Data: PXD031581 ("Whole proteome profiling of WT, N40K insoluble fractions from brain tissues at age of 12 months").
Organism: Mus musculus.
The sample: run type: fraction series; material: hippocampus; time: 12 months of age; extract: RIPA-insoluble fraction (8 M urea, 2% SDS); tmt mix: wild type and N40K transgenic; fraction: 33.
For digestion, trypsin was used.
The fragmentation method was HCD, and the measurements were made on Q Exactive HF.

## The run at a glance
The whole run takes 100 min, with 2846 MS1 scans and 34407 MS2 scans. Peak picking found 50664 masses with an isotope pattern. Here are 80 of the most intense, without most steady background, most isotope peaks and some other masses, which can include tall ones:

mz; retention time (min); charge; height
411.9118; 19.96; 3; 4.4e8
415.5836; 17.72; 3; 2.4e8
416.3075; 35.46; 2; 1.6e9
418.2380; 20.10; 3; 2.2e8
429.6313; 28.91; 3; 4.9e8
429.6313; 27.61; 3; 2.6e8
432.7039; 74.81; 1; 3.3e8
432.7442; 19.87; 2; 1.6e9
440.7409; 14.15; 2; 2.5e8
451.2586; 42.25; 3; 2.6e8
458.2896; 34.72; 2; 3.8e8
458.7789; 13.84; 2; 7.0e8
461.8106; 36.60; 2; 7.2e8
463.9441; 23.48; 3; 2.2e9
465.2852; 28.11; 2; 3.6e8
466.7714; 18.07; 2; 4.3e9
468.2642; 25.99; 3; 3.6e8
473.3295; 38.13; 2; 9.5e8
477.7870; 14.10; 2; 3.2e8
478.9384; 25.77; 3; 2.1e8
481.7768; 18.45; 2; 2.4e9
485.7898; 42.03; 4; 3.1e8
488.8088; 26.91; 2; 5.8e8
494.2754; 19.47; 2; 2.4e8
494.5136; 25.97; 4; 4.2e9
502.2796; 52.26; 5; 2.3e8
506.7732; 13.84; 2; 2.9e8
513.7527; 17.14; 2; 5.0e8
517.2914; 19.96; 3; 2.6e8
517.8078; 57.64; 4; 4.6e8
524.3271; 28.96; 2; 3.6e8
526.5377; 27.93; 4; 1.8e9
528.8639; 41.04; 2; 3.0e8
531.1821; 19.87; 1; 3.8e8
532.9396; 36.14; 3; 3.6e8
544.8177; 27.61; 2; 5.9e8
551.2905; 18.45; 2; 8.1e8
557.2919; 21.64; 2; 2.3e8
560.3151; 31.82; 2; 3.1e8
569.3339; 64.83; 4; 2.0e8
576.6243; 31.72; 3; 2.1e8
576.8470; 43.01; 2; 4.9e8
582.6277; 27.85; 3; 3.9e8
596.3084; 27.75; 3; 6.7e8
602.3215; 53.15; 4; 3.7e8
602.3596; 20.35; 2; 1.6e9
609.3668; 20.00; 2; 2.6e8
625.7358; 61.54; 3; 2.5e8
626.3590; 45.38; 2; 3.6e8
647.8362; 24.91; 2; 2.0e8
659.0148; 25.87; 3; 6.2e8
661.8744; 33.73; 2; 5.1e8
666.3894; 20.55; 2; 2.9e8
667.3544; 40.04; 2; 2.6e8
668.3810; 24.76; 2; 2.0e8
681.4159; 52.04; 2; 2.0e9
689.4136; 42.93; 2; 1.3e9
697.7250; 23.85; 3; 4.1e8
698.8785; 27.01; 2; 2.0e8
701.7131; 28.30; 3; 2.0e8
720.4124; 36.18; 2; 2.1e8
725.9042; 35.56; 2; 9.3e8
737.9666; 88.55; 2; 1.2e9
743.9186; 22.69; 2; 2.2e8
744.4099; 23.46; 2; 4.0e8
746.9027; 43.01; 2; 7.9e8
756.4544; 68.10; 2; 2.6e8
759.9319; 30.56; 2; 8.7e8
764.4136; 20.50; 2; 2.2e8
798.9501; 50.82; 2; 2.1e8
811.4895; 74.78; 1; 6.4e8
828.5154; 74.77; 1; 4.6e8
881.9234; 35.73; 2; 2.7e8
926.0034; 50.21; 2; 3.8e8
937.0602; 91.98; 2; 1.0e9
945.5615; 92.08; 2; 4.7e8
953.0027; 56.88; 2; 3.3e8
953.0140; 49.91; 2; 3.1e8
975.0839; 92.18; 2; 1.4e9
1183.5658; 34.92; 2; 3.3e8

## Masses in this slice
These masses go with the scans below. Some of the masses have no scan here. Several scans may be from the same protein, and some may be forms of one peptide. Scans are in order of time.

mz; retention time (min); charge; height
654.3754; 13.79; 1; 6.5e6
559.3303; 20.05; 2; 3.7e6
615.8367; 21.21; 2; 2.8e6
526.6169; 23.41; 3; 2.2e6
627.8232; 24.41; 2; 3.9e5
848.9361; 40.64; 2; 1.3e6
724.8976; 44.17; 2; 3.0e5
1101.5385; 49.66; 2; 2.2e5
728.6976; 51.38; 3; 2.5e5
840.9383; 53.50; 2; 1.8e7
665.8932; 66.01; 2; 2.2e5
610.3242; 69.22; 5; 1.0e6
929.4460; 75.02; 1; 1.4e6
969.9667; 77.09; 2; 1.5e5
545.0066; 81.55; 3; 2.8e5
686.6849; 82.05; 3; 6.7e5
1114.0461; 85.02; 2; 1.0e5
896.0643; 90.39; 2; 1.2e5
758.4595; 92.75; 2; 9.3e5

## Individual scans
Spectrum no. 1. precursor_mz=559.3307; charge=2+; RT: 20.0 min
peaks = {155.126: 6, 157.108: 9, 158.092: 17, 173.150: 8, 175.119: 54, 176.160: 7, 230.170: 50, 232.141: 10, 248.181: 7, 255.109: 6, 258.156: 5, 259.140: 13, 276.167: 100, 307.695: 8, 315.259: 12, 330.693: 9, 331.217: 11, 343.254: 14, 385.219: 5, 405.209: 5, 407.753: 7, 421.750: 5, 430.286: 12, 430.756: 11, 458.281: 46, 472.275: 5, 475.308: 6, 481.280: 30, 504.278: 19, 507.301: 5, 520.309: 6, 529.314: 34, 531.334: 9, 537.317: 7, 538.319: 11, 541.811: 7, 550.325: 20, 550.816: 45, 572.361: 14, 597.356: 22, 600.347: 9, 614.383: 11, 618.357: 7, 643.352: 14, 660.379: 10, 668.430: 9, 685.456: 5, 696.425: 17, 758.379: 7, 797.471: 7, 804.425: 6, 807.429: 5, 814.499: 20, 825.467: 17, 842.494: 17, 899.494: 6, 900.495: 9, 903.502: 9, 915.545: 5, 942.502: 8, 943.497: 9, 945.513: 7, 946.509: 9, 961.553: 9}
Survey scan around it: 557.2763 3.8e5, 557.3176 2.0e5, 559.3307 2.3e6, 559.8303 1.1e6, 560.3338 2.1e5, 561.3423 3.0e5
Marked peaks: y2 = 276.17 | y1 = 175.12 | cleaved tag = 230.17 | b2 = 458.28 | prec-NH3++ = 550.82 | b3-NH3 = 597.36 | a5 = 814.50 | prec-H2O++ = 550.33 | y4 = 504.28 | b5 = 842.49 | y1-NH3 = 158.09 | b5-NH3 = 825.47 | b4-NH3 = 696.43 | y5-NH3 = 643.35 | b1 = 343.25 | y2-NH3 = 259.14 | a2 = 430.29 | a1 = 315.26 | b3 = 614.38 | y5 = 660.38 | y1-H2O = 157.11 | y5++ = 330.69 | y6-NH3 = 758.38 | b5++ = 421.75 | RVE internal = 385.22 | y2-H2O = 258.16 | b6++ = 472.28 | y3 = 405.21
Interpretation: [+229.1629]-IDRVETR
Certainty: firm
Alternatives: none found
Protein: Cytoplasmic dynein 1 heavy chain 1 (Dync1h1, Q9JHU4)

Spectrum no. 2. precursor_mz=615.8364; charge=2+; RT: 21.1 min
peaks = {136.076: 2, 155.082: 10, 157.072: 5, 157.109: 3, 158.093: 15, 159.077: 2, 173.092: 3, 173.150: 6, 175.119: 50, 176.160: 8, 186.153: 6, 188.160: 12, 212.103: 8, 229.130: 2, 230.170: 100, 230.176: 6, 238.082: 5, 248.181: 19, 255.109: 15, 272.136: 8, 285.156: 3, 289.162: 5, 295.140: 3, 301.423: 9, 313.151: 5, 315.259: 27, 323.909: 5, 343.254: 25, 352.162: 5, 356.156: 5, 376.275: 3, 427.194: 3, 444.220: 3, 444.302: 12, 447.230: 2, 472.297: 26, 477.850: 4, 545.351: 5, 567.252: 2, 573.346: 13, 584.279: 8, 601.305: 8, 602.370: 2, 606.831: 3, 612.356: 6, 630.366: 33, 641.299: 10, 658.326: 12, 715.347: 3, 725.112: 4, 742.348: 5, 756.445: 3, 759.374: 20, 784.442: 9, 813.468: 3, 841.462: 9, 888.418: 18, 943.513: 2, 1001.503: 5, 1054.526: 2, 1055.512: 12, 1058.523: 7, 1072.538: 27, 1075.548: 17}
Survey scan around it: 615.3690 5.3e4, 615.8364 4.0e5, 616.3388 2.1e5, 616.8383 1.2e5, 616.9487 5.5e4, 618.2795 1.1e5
Marked peaks: cleaved tag = 230.17 | y1 = 175.12 | b4 = 630.37 | a1 = 315.26 | b2 = 472.30 | b1 = 343.25 | y8 = 759.37 | y9 = 888.42 | y1-NH3 = 158.09 | b3 = 573.35 | a2 = 444.30 | y7 = 658.33 | GP internal = 155.08 | y7-NH3 = 641.30 | b6 = 784.44 | b7 = 841.46 | GPG internal = 212.10 | y6 = 601.31 | y2-NH3 = 272.14 | y6-NH3 = 584.28 | b4-H2O = 612.36 | a3 = 545.35 | TGPG internal = 313.15 | y8-NH3 = 742.35 | y2 = 289.16 | PGGTN internal = 427.19 | y1-H2O = 157.11 | a6 = 756.45 | prec-H2O++ = 606.83 | a7 = 813.47 | TG internal = 159.08 | a4 = 602.37 | y4 = 447.23
Interpretation: [+229.1629]-LETGPGGTNR
Certainty: firm
Alternatives: none found
Protein: NHS-like protein 2 (Nhsl2, B1AXH1)

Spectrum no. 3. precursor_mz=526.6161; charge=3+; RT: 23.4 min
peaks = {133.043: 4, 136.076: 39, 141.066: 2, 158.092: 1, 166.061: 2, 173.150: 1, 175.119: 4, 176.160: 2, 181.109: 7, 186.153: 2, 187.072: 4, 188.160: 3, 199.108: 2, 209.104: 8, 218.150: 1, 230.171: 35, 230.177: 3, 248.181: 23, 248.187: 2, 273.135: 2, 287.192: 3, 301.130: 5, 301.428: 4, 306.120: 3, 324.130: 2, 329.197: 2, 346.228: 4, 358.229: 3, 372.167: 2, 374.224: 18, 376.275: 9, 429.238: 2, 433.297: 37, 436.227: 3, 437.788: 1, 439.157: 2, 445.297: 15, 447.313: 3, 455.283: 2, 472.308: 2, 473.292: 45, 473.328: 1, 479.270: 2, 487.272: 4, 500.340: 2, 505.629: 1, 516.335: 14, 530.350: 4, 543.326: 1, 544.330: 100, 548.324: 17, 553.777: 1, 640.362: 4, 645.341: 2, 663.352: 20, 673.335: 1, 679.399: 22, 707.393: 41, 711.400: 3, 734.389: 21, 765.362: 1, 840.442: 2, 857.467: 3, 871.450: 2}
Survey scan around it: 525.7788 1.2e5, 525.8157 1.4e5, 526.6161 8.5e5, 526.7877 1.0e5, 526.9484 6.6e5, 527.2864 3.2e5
Marked peaks: b4 = 544.33 | b3 = 473.29 | b5 = 707.39 | immonium Y = 136.08 | y2 = 433.30 | cleaved tag = 230.17 | a5 = 679.40 | y5 = 734.39 | y4 = 663.35 | b2 = 374.22 | y3 = 548.32 | a3 = 445.30 | a4 = 516.34 | y1 = 376.28 | HA internal = 209.10 | HA-CO internal = 181.11 | YH internal = 301.13 | AD internal = 187.07 | a2 = 346.23 | y6++ = 436.23 | b1 = 287.19 | y6 = 871.45 | YH-CO internal = 273.14 | HAD internal = 324.13 | HADD internal = 439.16 | b3-H2O = 455.28 | AYH internal = 372.17 | y4-H2O = 645.34
Interpretation: [+229.1629]-GSVAYHADDGK[+229.1629]
Certainty: firm
Alternatives: none found
Protein: SPRY domain containing 3 (Spryd3, E9Q9B3)

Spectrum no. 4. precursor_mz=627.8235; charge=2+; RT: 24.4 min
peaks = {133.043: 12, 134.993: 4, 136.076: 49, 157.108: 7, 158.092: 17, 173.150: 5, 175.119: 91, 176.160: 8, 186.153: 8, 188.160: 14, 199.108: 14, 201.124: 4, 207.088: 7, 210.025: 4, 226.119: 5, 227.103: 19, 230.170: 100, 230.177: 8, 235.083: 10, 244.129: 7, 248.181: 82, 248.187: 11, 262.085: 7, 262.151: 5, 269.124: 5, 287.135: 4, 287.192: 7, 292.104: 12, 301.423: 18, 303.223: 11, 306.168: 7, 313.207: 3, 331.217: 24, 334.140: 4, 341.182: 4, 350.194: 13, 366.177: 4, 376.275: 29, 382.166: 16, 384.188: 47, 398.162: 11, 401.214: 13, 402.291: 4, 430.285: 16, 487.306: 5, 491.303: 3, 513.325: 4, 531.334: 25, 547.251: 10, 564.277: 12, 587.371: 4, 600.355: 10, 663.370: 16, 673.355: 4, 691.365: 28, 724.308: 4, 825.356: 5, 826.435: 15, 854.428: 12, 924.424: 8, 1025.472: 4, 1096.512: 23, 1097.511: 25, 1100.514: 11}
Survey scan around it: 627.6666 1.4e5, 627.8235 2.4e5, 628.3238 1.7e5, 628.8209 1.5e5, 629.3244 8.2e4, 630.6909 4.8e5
Marked peaks: cleaved tag = 230.17 | y1 = 175.12 | immonium Y = 136.08 | y3-NH3 = 384.19 | b4 = 691.37 | b3 = 531.33 | b1 = 331.22 | y1-NH3 = 158.09 | a4 = 663.37 | b2 = 430.29 | a5 = 826.44 | y3 = 401.21 | immonium C(cam) = 133.04 | b5 = 854.43 | y4 = 564.28 | a1 = 303.22 | y4-NH3 = 547.25 | y7 = 924.42 | y1-H2O = 157.11 | y6 = 825.36 | a2 = 402.29 | y2-NH3 = 287.14 | b3-H2O = 513.33 | b4-H2O = 673.36 | y5 = 724.31
Interpretation: [+229.1629]-TVTC[+57.0215]YPER
Certainty: firm
Alternatives: none found
Protein: Sestrin-3 (Sesn3, Q9CYP7)

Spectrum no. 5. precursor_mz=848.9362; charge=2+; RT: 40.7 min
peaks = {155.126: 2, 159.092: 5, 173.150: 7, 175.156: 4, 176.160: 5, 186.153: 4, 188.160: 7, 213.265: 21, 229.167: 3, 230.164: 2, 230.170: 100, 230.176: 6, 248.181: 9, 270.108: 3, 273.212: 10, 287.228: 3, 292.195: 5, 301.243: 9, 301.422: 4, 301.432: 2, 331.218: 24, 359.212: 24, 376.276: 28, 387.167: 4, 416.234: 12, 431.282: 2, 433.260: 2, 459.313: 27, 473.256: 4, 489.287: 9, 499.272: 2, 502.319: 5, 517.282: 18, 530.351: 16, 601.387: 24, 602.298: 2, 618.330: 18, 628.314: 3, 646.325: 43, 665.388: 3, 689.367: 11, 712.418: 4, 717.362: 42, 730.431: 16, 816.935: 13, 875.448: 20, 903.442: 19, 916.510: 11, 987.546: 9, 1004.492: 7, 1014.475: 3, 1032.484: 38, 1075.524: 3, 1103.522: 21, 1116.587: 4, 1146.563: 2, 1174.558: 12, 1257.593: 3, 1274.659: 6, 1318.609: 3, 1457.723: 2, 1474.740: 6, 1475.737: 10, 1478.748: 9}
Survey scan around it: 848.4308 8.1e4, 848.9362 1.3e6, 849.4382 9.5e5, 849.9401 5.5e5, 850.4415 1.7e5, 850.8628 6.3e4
Marked peaks: cleaved tag = 230.17 | b4 = 646.33 | b5 = 717.36 | b7 = 1032.48 | y1 = 376.28 | y2-CH4SO = 459.31 | y4-CH4SO = 601.39 | a1 = 331.22 | b1 = 359.21 | b8 = 1103.52 | a6 = 875.45 | b6 = 903.44 | b3 = 517.28 | a4 = 618.33 | y5-CH4SO = 730.43 | y3-CH4SO = 530.35 | prec-CH4SO++ = 816.94 | b9 = 1174.56 | b2 = 416.23 | y6-CH4SO = 916.51 | a5 = 689.37 | a3 = 489.29 | y7-CH4SO = 987.55 | a7 = 1004.49 | y10-CH4SO = 1274.66 | immonium W = 159.09 | EAW internal = 387.17 | y8-CH4SO = 1116.59 | b10-CH4SO = 1257.59 | b4-H2O = 628.31 | a8 = 1075.52 | b7-H2O = 1014.48 | y4 = 665.39 | b3-H2O = 499.27 | a9 = 1146.56
Interpretation: [+229.1629]-EGTEAWEAAM[+15.9949]K[+229.1629]
Certainty: firm
Alternatives: none found
Protein: Cytoplasmic dynein 1 heavy chain 1 (Dync1h1, Q9JHU4)

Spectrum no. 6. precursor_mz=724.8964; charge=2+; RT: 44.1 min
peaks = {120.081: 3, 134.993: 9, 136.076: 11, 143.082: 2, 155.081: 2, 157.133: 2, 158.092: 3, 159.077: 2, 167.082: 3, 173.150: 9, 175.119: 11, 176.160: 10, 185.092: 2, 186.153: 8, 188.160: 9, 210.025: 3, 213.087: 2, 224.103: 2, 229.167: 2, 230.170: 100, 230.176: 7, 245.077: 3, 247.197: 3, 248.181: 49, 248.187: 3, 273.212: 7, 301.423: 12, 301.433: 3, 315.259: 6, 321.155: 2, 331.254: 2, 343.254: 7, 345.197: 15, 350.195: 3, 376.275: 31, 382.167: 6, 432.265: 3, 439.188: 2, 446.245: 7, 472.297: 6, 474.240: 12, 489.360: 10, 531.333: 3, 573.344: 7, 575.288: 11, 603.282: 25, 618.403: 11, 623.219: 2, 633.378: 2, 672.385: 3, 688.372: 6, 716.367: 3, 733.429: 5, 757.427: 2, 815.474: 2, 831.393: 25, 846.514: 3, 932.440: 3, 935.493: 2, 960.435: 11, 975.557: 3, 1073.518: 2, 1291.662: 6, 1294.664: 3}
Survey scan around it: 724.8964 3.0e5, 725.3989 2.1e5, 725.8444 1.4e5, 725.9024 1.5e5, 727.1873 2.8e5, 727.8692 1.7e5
Marked peaks: cleaved tag = 230.17 | y1 = 376.28 | b5 = 831.39 | y3 = 618.40 | b6 = 960.44 | y2 = 489.36 | b1 = 343.25 | b2 = 472.30 | a1 = 315.26 | a4 = 688.37 | y4 = 733.43 | a6 = 932.44 | b4 = 716.37 | b7 = 1073.52
Interpretation: [+229.1629]-IEDEDELK[+229.1629]
Certainty: firm
Alternatives: none found
Protein: Killer cell lectin-like receptor 3 (Klra3, Q64329) (or a close relative)

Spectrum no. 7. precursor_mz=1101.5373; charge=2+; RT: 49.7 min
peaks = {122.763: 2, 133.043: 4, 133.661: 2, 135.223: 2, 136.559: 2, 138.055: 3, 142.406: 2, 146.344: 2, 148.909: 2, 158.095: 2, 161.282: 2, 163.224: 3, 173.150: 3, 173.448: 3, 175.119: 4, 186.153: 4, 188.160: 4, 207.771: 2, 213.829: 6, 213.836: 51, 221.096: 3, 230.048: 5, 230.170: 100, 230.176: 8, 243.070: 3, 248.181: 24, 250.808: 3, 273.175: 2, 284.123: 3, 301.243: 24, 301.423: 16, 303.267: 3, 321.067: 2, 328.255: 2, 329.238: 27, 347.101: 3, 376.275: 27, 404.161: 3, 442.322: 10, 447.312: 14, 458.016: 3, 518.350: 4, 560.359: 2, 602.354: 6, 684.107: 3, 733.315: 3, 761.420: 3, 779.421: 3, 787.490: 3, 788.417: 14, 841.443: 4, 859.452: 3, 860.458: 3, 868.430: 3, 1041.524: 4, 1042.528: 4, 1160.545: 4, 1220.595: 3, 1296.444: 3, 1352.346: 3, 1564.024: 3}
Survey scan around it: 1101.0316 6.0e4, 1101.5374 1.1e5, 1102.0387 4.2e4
Marked peaks: cleaved tag = 230.17 | b1 = 329.24 | y1 = 376.28 | a1 = 301.24 | y2 = 447.31 | b5 = 788.42 | b2 = 442.32 | b3 = 602.35 | y7 13C = 1042.53 | y7 = 1041.52 | b9 = 1160.55 | y5 = 841.44 | y3 = 518.35 | immonium C(cam) = 133.04 | b6 13C = 860.46 | b6 = 859.45 | C[+57.0215]GE internal = 347.10
Interpretation: [+229.1629]-VLC[+57.0215]GEAGEDAEC[+57.0215]YAAK[+229.1629] with an M+1 precursor
Certainty: firm
Alternatives: none found
Protein: Importin-8 (Ipo8, Q7TMY7)

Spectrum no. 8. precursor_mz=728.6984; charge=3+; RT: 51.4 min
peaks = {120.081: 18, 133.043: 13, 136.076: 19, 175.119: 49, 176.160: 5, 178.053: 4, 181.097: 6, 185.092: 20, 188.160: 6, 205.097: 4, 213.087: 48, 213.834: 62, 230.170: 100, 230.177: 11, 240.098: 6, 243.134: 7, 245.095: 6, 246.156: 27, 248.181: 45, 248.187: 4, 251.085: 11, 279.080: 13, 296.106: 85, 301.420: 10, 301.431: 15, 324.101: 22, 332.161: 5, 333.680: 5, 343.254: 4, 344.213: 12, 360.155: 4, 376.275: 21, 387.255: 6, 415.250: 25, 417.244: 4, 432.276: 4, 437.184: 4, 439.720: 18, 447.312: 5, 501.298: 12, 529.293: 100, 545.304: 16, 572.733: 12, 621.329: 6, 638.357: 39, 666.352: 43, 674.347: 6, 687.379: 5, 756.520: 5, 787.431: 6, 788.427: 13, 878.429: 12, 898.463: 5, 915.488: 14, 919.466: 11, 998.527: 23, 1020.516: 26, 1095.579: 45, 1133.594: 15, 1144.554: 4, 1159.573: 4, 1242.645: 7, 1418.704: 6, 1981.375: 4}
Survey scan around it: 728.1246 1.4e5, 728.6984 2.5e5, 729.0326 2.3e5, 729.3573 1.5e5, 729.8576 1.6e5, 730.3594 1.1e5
Marked peaks: b3 = 529.29 | cleaved tag = 230.17 | y1 = 175.12 | y9-CH4SO = 1095.58 | b4 = 666.35 | a4 = 638.36 | b2 = 415.25 | y8-CH4SO = 998.53 | immonium F = 120.08 | b6++ = 439.72 | y4 = 545.30 | y7 = 915.49 | b1 = 344.21 | a3 = 501.30 | b6 = 878.43 | y10-CH4SO = 1242.65 | y5 = 674.35 | y6 = 787.43 | a2 = 387.26 | y7-NH3 = 898.46 | b4++ = 333.68 | y9 = 1159.57 | PDF internal = 360.16 | y3 = 417.24
Interpretation: [+229.1629]-NANHPDFPM[+15.9949]QIEQLER
Certainty: good
Alternatives: [+229.1629]-NANHPDFP[+15.9949]MQIEQLER (speculative)
Localization is not certain.
Protein: Cytoplasmic dynein 1 heavy chain 1 (Dync1h1, Q9JHU4)

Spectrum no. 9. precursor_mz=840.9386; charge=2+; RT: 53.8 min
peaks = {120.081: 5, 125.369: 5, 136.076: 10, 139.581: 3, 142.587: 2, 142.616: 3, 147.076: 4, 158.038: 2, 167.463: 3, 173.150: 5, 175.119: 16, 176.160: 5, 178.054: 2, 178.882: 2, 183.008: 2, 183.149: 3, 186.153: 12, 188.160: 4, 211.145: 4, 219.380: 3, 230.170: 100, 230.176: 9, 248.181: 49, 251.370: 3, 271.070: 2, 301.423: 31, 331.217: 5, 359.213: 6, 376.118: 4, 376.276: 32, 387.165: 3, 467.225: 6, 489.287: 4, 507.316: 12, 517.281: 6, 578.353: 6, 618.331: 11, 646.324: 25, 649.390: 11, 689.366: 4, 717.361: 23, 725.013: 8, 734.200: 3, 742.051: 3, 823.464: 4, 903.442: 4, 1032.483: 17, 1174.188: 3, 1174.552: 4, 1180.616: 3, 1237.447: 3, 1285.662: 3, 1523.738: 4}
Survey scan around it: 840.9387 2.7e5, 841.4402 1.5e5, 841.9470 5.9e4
Against scan 5, this peptide measures about 16.00 Da lighter. Shared peaks include scan 5's b1, b3, b4, b5, b6, b7, b9 and y1. Moved by the same mass: that scan's y4 to 649.39.
Marked peaks: cleaved tag = 230.17 | y1 = 376.28 | b4 = 646.32 | b5 = 717.36 | b7 = 1032.48 | y2 = 507.32 | a4 = 618.33 | y4 = 649.39 | b3 = 517.28 | b1 = 359.21 | y3 = 578.35 | a1 = 331.22 | b6 = 903.44 | a5 = 689.37 | b9 = 1174.55 | a3 = 489.29 | EAW internal = 387.17
Interpretation: [+229.1629]-EGTEAWEAAMK[+229.1629]
Certainty: firm
Alternatives: none found
Protein: Cytoplasmic dynein 1 heavy chain 1 (Dync1h1, Q9JHU4)

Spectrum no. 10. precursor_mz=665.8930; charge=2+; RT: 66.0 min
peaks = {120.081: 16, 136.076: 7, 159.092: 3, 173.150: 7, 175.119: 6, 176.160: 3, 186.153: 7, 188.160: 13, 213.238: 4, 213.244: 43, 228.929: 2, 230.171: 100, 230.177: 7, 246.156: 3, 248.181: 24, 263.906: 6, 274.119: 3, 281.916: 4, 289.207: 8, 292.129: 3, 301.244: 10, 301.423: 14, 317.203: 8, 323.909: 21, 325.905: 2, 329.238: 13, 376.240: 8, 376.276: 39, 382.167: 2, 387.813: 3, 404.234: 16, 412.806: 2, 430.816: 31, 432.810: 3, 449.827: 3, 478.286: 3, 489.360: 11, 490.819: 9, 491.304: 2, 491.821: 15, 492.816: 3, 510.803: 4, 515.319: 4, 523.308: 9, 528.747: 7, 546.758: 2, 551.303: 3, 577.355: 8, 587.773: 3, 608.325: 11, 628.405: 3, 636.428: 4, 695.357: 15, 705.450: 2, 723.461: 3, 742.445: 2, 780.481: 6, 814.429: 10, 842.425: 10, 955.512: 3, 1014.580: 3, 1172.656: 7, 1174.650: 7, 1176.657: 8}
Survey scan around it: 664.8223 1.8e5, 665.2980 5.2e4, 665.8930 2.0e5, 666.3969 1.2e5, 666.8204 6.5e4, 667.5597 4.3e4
Marked peaks: cleaved tag = 230.17 | y1 = 376.28 | b2 = 404.23 | immonium F = 120.08 | b5 = 695.36 | y2 = 489.36 | b4 = 608.33 | a6 = 814.43 | b6 = 842.43 | a3 = 523.31 | a2 = 376.24 | b1 = 317.20 | a1 = 289.21 | y5 = 780.48 | y3 = 636.43 | b7 = 955.51 | y4 = 723.46 | b3 = 551.30 | y7 = 1014.58 | SFG-H2O internal = 274.12 | SFG internal = 292.13 | y4-H2O = 705.45
Interpretation: [+229.1629]-SSFGSFLK[+229.1629]
Certainty: firm
Alternatives: none found
Protein: Intraflagellar transport protein 140 homolog (Ift140, E9PY46)

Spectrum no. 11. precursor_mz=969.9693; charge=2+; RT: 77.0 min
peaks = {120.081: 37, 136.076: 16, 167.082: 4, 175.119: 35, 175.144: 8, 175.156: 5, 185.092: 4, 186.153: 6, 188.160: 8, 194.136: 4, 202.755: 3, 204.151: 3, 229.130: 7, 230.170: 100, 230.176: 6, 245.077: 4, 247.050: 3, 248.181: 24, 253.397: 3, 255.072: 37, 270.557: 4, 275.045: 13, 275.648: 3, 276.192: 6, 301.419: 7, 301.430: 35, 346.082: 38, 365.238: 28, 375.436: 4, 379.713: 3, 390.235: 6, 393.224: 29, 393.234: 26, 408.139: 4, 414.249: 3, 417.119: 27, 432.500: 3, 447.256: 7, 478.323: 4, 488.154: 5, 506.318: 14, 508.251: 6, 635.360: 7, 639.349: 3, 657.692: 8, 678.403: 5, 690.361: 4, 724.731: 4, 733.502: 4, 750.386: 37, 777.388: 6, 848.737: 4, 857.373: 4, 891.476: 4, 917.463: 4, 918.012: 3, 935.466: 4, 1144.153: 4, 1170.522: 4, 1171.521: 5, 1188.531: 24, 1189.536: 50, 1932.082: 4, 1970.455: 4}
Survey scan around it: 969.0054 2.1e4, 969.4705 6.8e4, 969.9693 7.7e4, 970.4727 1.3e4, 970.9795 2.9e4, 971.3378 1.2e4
Marked peaks: cleaved tag = 230.17 | y10 13C = 1189.54 | b4 = 750.39 | immonium F = 120.08 | y1 = 175.12 | y3 = 393.22 | a1 = 365.24 | b1 = 393.23 | y10 = 1188.53 | immonium Y = 136.08 | b2 = 506.32 | b3 = 635.36 | y2-NH3 = 229.13 | y4 = 508.25 | y10-H2O 13C = 1171.52 | y10-H2O = 1170.52 | y7 = 857.37 | a2 = 478.32 | YED internal = 408.14
Interpretation: [+229.1629]-YIEDPSFGYEDFAR with an M+1 precursor
Certainty: firm
Alternatives: none found
Protein: Sestrin-3 (Sesn3, Q9CYP7)

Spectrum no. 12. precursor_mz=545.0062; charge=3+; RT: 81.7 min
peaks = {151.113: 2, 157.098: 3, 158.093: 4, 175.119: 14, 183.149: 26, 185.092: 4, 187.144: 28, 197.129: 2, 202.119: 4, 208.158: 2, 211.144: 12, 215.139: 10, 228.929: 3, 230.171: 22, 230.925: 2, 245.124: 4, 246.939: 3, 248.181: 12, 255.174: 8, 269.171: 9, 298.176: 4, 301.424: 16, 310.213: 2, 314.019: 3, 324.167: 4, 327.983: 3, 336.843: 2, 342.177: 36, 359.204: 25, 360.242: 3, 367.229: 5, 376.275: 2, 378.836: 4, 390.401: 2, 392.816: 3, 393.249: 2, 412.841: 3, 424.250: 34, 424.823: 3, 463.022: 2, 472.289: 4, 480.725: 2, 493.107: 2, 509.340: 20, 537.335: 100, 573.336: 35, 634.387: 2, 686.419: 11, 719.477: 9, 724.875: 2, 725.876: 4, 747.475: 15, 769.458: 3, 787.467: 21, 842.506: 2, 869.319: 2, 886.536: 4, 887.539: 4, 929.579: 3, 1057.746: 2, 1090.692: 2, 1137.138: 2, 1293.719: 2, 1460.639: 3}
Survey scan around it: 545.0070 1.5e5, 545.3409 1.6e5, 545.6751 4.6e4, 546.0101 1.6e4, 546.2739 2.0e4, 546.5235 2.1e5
Marked peaks: b3 = 537.34 | y3-NH3 = 342.18 | y5 = 573.34 | b2 = 424.25 | TL-CO internal = 187.14 | LP-CO internal = 183.15 | y3 = 359.20 | cleaved tag = 230.17 | y7 = 787.47 | a3 = 509.34 | b5 = 747.48 | y1 = 175.12 | LP internal = 211.14 | y6 = 686.42 | TL internal = 215.14 | b3++ = 269.17 | a5 = 719.48 | b1 = 367.23 | y4 = 472.29 | PS internal = 185.09 | y2-NH3 = 245.12 | y1-NH3 = 158.09 | LPS internal = 298.18 | y8 13C = 887.54 | y8 = 886.54 | y7-H2O = 769.46 | b7-H2O = 929.58 | PS-CO internal = 157.10 | PLV internal = 310.21 | b4 = 634.39 | TL-H2O internal = 197.13
Interpretation: [+229.1629]-HGLPLVTLTLPSR
Certainty: firm
Alternatives: none found
Protein: Calcium uniporter regulatory subunit MCUb, mitochondrial (Mcub, Q810S1)

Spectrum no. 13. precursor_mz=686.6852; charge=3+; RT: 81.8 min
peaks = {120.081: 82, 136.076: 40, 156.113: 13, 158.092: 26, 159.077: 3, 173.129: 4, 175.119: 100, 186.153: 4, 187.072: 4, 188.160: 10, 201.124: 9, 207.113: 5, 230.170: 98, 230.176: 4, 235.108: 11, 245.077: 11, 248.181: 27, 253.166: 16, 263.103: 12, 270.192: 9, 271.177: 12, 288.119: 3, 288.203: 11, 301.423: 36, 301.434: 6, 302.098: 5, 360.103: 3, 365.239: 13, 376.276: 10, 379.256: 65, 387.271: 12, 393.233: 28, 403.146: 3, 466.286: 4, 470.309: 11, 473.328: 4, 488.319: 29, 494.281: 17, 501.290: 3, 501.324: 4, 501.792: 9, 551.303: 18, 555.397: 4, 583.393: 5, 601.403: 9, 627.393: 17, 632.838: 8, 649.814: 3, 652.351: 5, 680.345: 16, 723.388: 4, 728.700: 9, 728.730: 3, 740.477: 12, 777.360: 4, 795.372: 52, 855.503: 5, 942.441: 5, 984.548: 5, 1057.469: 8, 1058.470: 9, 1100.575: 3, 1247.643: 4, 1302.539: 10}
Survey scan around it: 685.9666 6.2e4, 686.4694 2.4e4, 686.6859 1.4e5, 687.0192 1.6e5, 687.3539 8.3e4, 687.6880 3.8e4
Marked peaks: y1 = 175.12 | cleaved tag = 230.17 | immonium F = 120.08 | y6++ = 379.26 | b5 = 795.37 | immonium Y = 136.08 | y4 = 488.32 | b1 = 393.23 | y1-NH3 = 158.09 | b3 = 551.30 | b2 = 494.28 | y5-NH3 = 627.39 | b4 = 680.35 | a1 = 365.24 | y3 = 387.27 | DF internal = 263.10 | y6-NH3 = 740.48 | y2-NH3 = 271.18 | y2 = 288.20 | y4-H2O = 470.31 | DF-CO internal = 235.11 | ED internal = 245.08 | TV internal = 201.12 | b7 13C = 1058.47 | y2-H2O = 270.19 | b7 = 1057.47 | y7-NH3 = 855.50 | a4 = 652.35 | GED internal = 302.10 | b6 = 942.44 | y8-NH3 = 984.55 | GE internal = 187.07 | a2 = 466.29 | TV-CO internal = 173.13 | b5-H2O = 777.36 | TG internal = 159.08 | TGED internal = 403.15 | DED internal = 360.10 | TGE internal = 288.12 | y8++ = 501.29
Interpretation: [+229.1629]-YTGEDFDEDLRTVLR
Certainty: firm
Alternatives: none found
Protein: Cytoplasmic dynein 1 heavy chain 1 (Dync1h1, Q9JHU4)

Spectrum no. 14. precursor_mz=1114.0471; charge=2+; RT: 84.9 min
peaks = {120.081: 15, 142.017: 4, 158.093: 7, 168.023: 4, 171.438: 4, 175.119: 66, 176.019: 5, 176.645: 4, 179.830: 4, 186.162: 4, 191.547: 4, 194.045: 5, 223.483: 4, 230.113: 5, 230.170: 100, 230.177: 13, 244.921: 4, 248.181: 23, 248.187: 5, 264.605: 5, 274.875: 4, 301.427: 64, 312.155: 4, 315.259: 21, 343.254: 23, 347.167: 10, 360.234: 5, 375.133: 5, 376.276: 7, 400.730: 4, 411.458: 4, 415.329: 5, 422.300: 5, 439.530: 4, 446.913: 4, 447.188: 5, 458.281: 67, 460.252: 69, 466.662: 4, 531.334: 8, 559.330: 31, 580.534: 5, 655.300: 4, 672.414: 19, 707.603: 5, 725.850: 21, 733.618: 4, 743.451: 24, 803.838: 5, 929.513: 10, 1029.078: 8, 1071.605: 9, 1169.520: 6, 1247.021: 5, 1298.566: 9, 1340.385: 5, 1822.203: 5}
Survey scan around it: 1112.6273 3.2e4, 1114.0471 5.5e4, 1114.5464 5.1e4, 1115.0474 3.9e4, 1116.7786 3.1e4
Marked peaks: cleaved tag = 230.17 | y4 = 460.25 | b2 = 458.28 | y1 = 175.12 | b3 = 559.33 | b5 = 743.45 | b1 = 343.25 | a1 = 315.26 | b4 = 672.41 | immonium F = 120.08 | b7 = 929.51 | y3 = 347.17 | y11 = 1298.57 | a3 = 531.33 | y1-NH3 = 158.09 | y10 = 1169.52 | QMD internal = 375.13 | TQ internal = 230.11
Interpretation: [+229.1629]-IDTIAADESFTQMDLGDR
Certainty: firm
Alternatives: none found
Protein: Ephrin type-A receptor 6 (Epha6, Q62413) (or a close relative)

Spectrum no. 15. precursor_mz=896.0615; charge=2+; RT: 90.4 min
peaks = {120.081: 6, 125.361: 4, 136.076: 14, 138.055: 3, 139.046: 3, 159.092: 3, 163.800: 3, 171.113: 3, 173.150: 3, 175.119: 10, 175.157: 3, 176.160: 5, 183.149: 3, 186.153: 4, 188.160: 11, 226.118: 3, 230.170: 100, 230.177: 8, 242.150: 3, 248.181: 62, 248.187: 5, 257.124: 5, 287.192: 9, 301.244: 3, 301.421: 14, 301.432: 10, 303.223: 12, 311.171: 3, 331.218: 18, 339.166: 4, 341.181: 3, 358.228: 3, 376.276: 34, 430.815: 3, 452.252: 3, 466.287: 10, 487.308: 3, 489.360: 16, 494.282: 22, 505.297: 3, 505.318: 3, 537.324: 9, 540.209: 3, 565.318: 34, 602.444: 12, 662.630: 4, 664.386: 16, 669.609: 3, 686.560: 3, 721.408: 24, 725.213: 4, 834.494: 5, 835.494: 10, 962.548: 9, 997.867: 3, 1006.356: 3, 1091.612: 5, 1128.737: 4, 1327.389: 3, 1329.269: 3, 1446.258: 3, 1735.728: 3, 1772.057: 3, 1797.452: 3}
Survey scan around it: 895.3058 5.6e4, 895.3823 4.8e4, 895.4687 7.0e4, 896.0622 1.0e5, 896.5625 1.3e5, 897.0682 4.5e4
Marked peaks: cleaved tag = 230.17 | y1 = 376.28 | b3 = 565.32 | b5 = 721.41 | b2 = 494.28 | b1 = 331.22 | y2 = 489.36 | b4 = 664.39 | immonium Y = 136.08 | a1 = 303.22 | y3 = 602.44 | a2 = 466.29 | a3 = 537.32 | b7 = 962.55 | b6 = 834.49
Interpretation: [+229.1629]-TYAVGIQQVLLK[+229.1629]
Certainty: firm
Alternatives: none found
Protein: Importin-8 (Ipo8, Q7TMY7)

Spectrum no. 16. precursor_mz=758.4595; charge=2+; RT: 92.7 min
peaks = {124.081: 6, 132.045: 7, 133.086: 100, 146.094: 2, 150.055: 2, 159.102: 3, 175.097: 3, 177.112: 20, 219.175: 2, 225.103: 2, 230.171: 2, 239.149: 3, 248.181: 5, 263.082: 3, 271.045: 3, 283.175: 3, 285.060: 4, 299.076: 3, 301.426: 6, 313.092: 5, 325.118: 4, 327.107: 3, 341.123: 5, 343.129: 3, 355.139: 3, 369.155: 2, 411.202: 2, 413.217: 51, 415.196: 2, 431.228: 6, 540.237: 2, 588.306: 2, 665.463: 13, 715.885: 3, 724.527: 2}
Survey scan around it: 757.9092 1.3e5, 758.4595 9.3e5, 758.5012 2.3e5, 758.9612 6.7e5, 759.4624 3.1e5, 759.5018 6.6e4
Marked peaks: none made
Interpretation: unidentified

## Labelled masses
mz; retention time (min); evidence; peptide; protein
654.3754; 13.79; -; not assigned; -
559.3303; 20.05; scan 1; [+229.1629]-IDRVETR; Dync1h1
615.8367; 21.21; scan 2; [+229.1629]-LETGPGGTNR; Nhsl2
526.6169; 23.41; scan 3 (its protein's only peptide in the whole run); [+229.1629]-GSVAYHADDGK[+229.1629]; Spryd3 (rests on one peptide)
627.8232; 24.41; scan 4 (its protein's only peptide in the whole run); [+229.1629]-TVTC[+57.0215]YPER; Sesn3 (rests on one peptide)
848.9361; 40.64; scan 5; [+229.1629]-EGTEAWEAAM[+15.9949]K[+229.1629]; Dync1h1
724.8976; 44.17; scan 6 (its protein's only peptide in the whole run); [+229.1629]-IEDEDELK[+229.1629]; Klra3 (or a close relative) (rests on one peptide)
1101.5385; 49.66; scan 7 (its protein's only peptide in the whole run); [+229.1629]-VLC[+57.0215]GEAGEDAEC[+57.0215]YAAK[+229.1629] with an M+1 precursor; Ipo8 (rests on one peptide)
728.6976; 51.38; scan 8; [+229.1629]-NANHPDFPM[+15.9949]QIEQLER (site uncertain); Dync1h1
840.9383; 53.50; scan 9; [+229.1629]-EGTEAWEAAMK[+229.1629]; Dync1h1
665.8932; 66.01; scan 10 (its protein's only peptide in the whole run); [+229.1629]-SSFGSFLK[+229.1629]; Ift140 (rests on one peptide)
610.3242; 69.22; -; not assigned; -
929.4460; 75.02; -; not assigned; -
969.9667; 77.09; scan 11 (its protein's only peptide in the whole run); [+229.1629]-YIEDPSFGYEDFAR with an M+1 precursor; Sesn3 (rests on one peptide)
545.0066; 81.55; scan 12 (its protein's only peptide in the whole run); [+229.1629]-HGLPLVTLTLPSR; Mcub (rests on one peptide)
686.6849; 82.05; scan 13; [+229.1629]-YTGEDFDEDLRTVLR; Dync1h1
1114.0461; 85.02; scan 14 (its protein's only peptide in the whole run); [+229.1629]-IDTIAADESFTQMDLGDR; Epha6 (or a close relative) (rests on one peptide)
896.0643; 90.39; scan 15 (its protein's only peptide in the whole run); [+229.1629]-TYAVGIQQVLLK[+229.1629]; Ipo8 (rests on one peptide)
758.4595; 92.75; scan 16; not assigned; -

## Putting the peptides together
- Scans 1, 5, 8, 9 and 13: 4 peptides of Cytoplasmic dynein 1 heavy chain 1 (Dync1h1, Q9JHU4). These scans cover residues 539-549, 555-561, 2471-2486 and 2965-2979 of its 4644 residues.
- Scans 4 and 11: 2 peptides of Sestrin-3 (Sesn3, Q9CYP7). These scans cover residues 327-340 and 439-446 of its 492 residues.
- Scans 7 and 15: 2 peptides of Importin-8 (Ipo8, Q7TMY7). These scans cover residues 296-307 and 725-740 of its 1010 residues.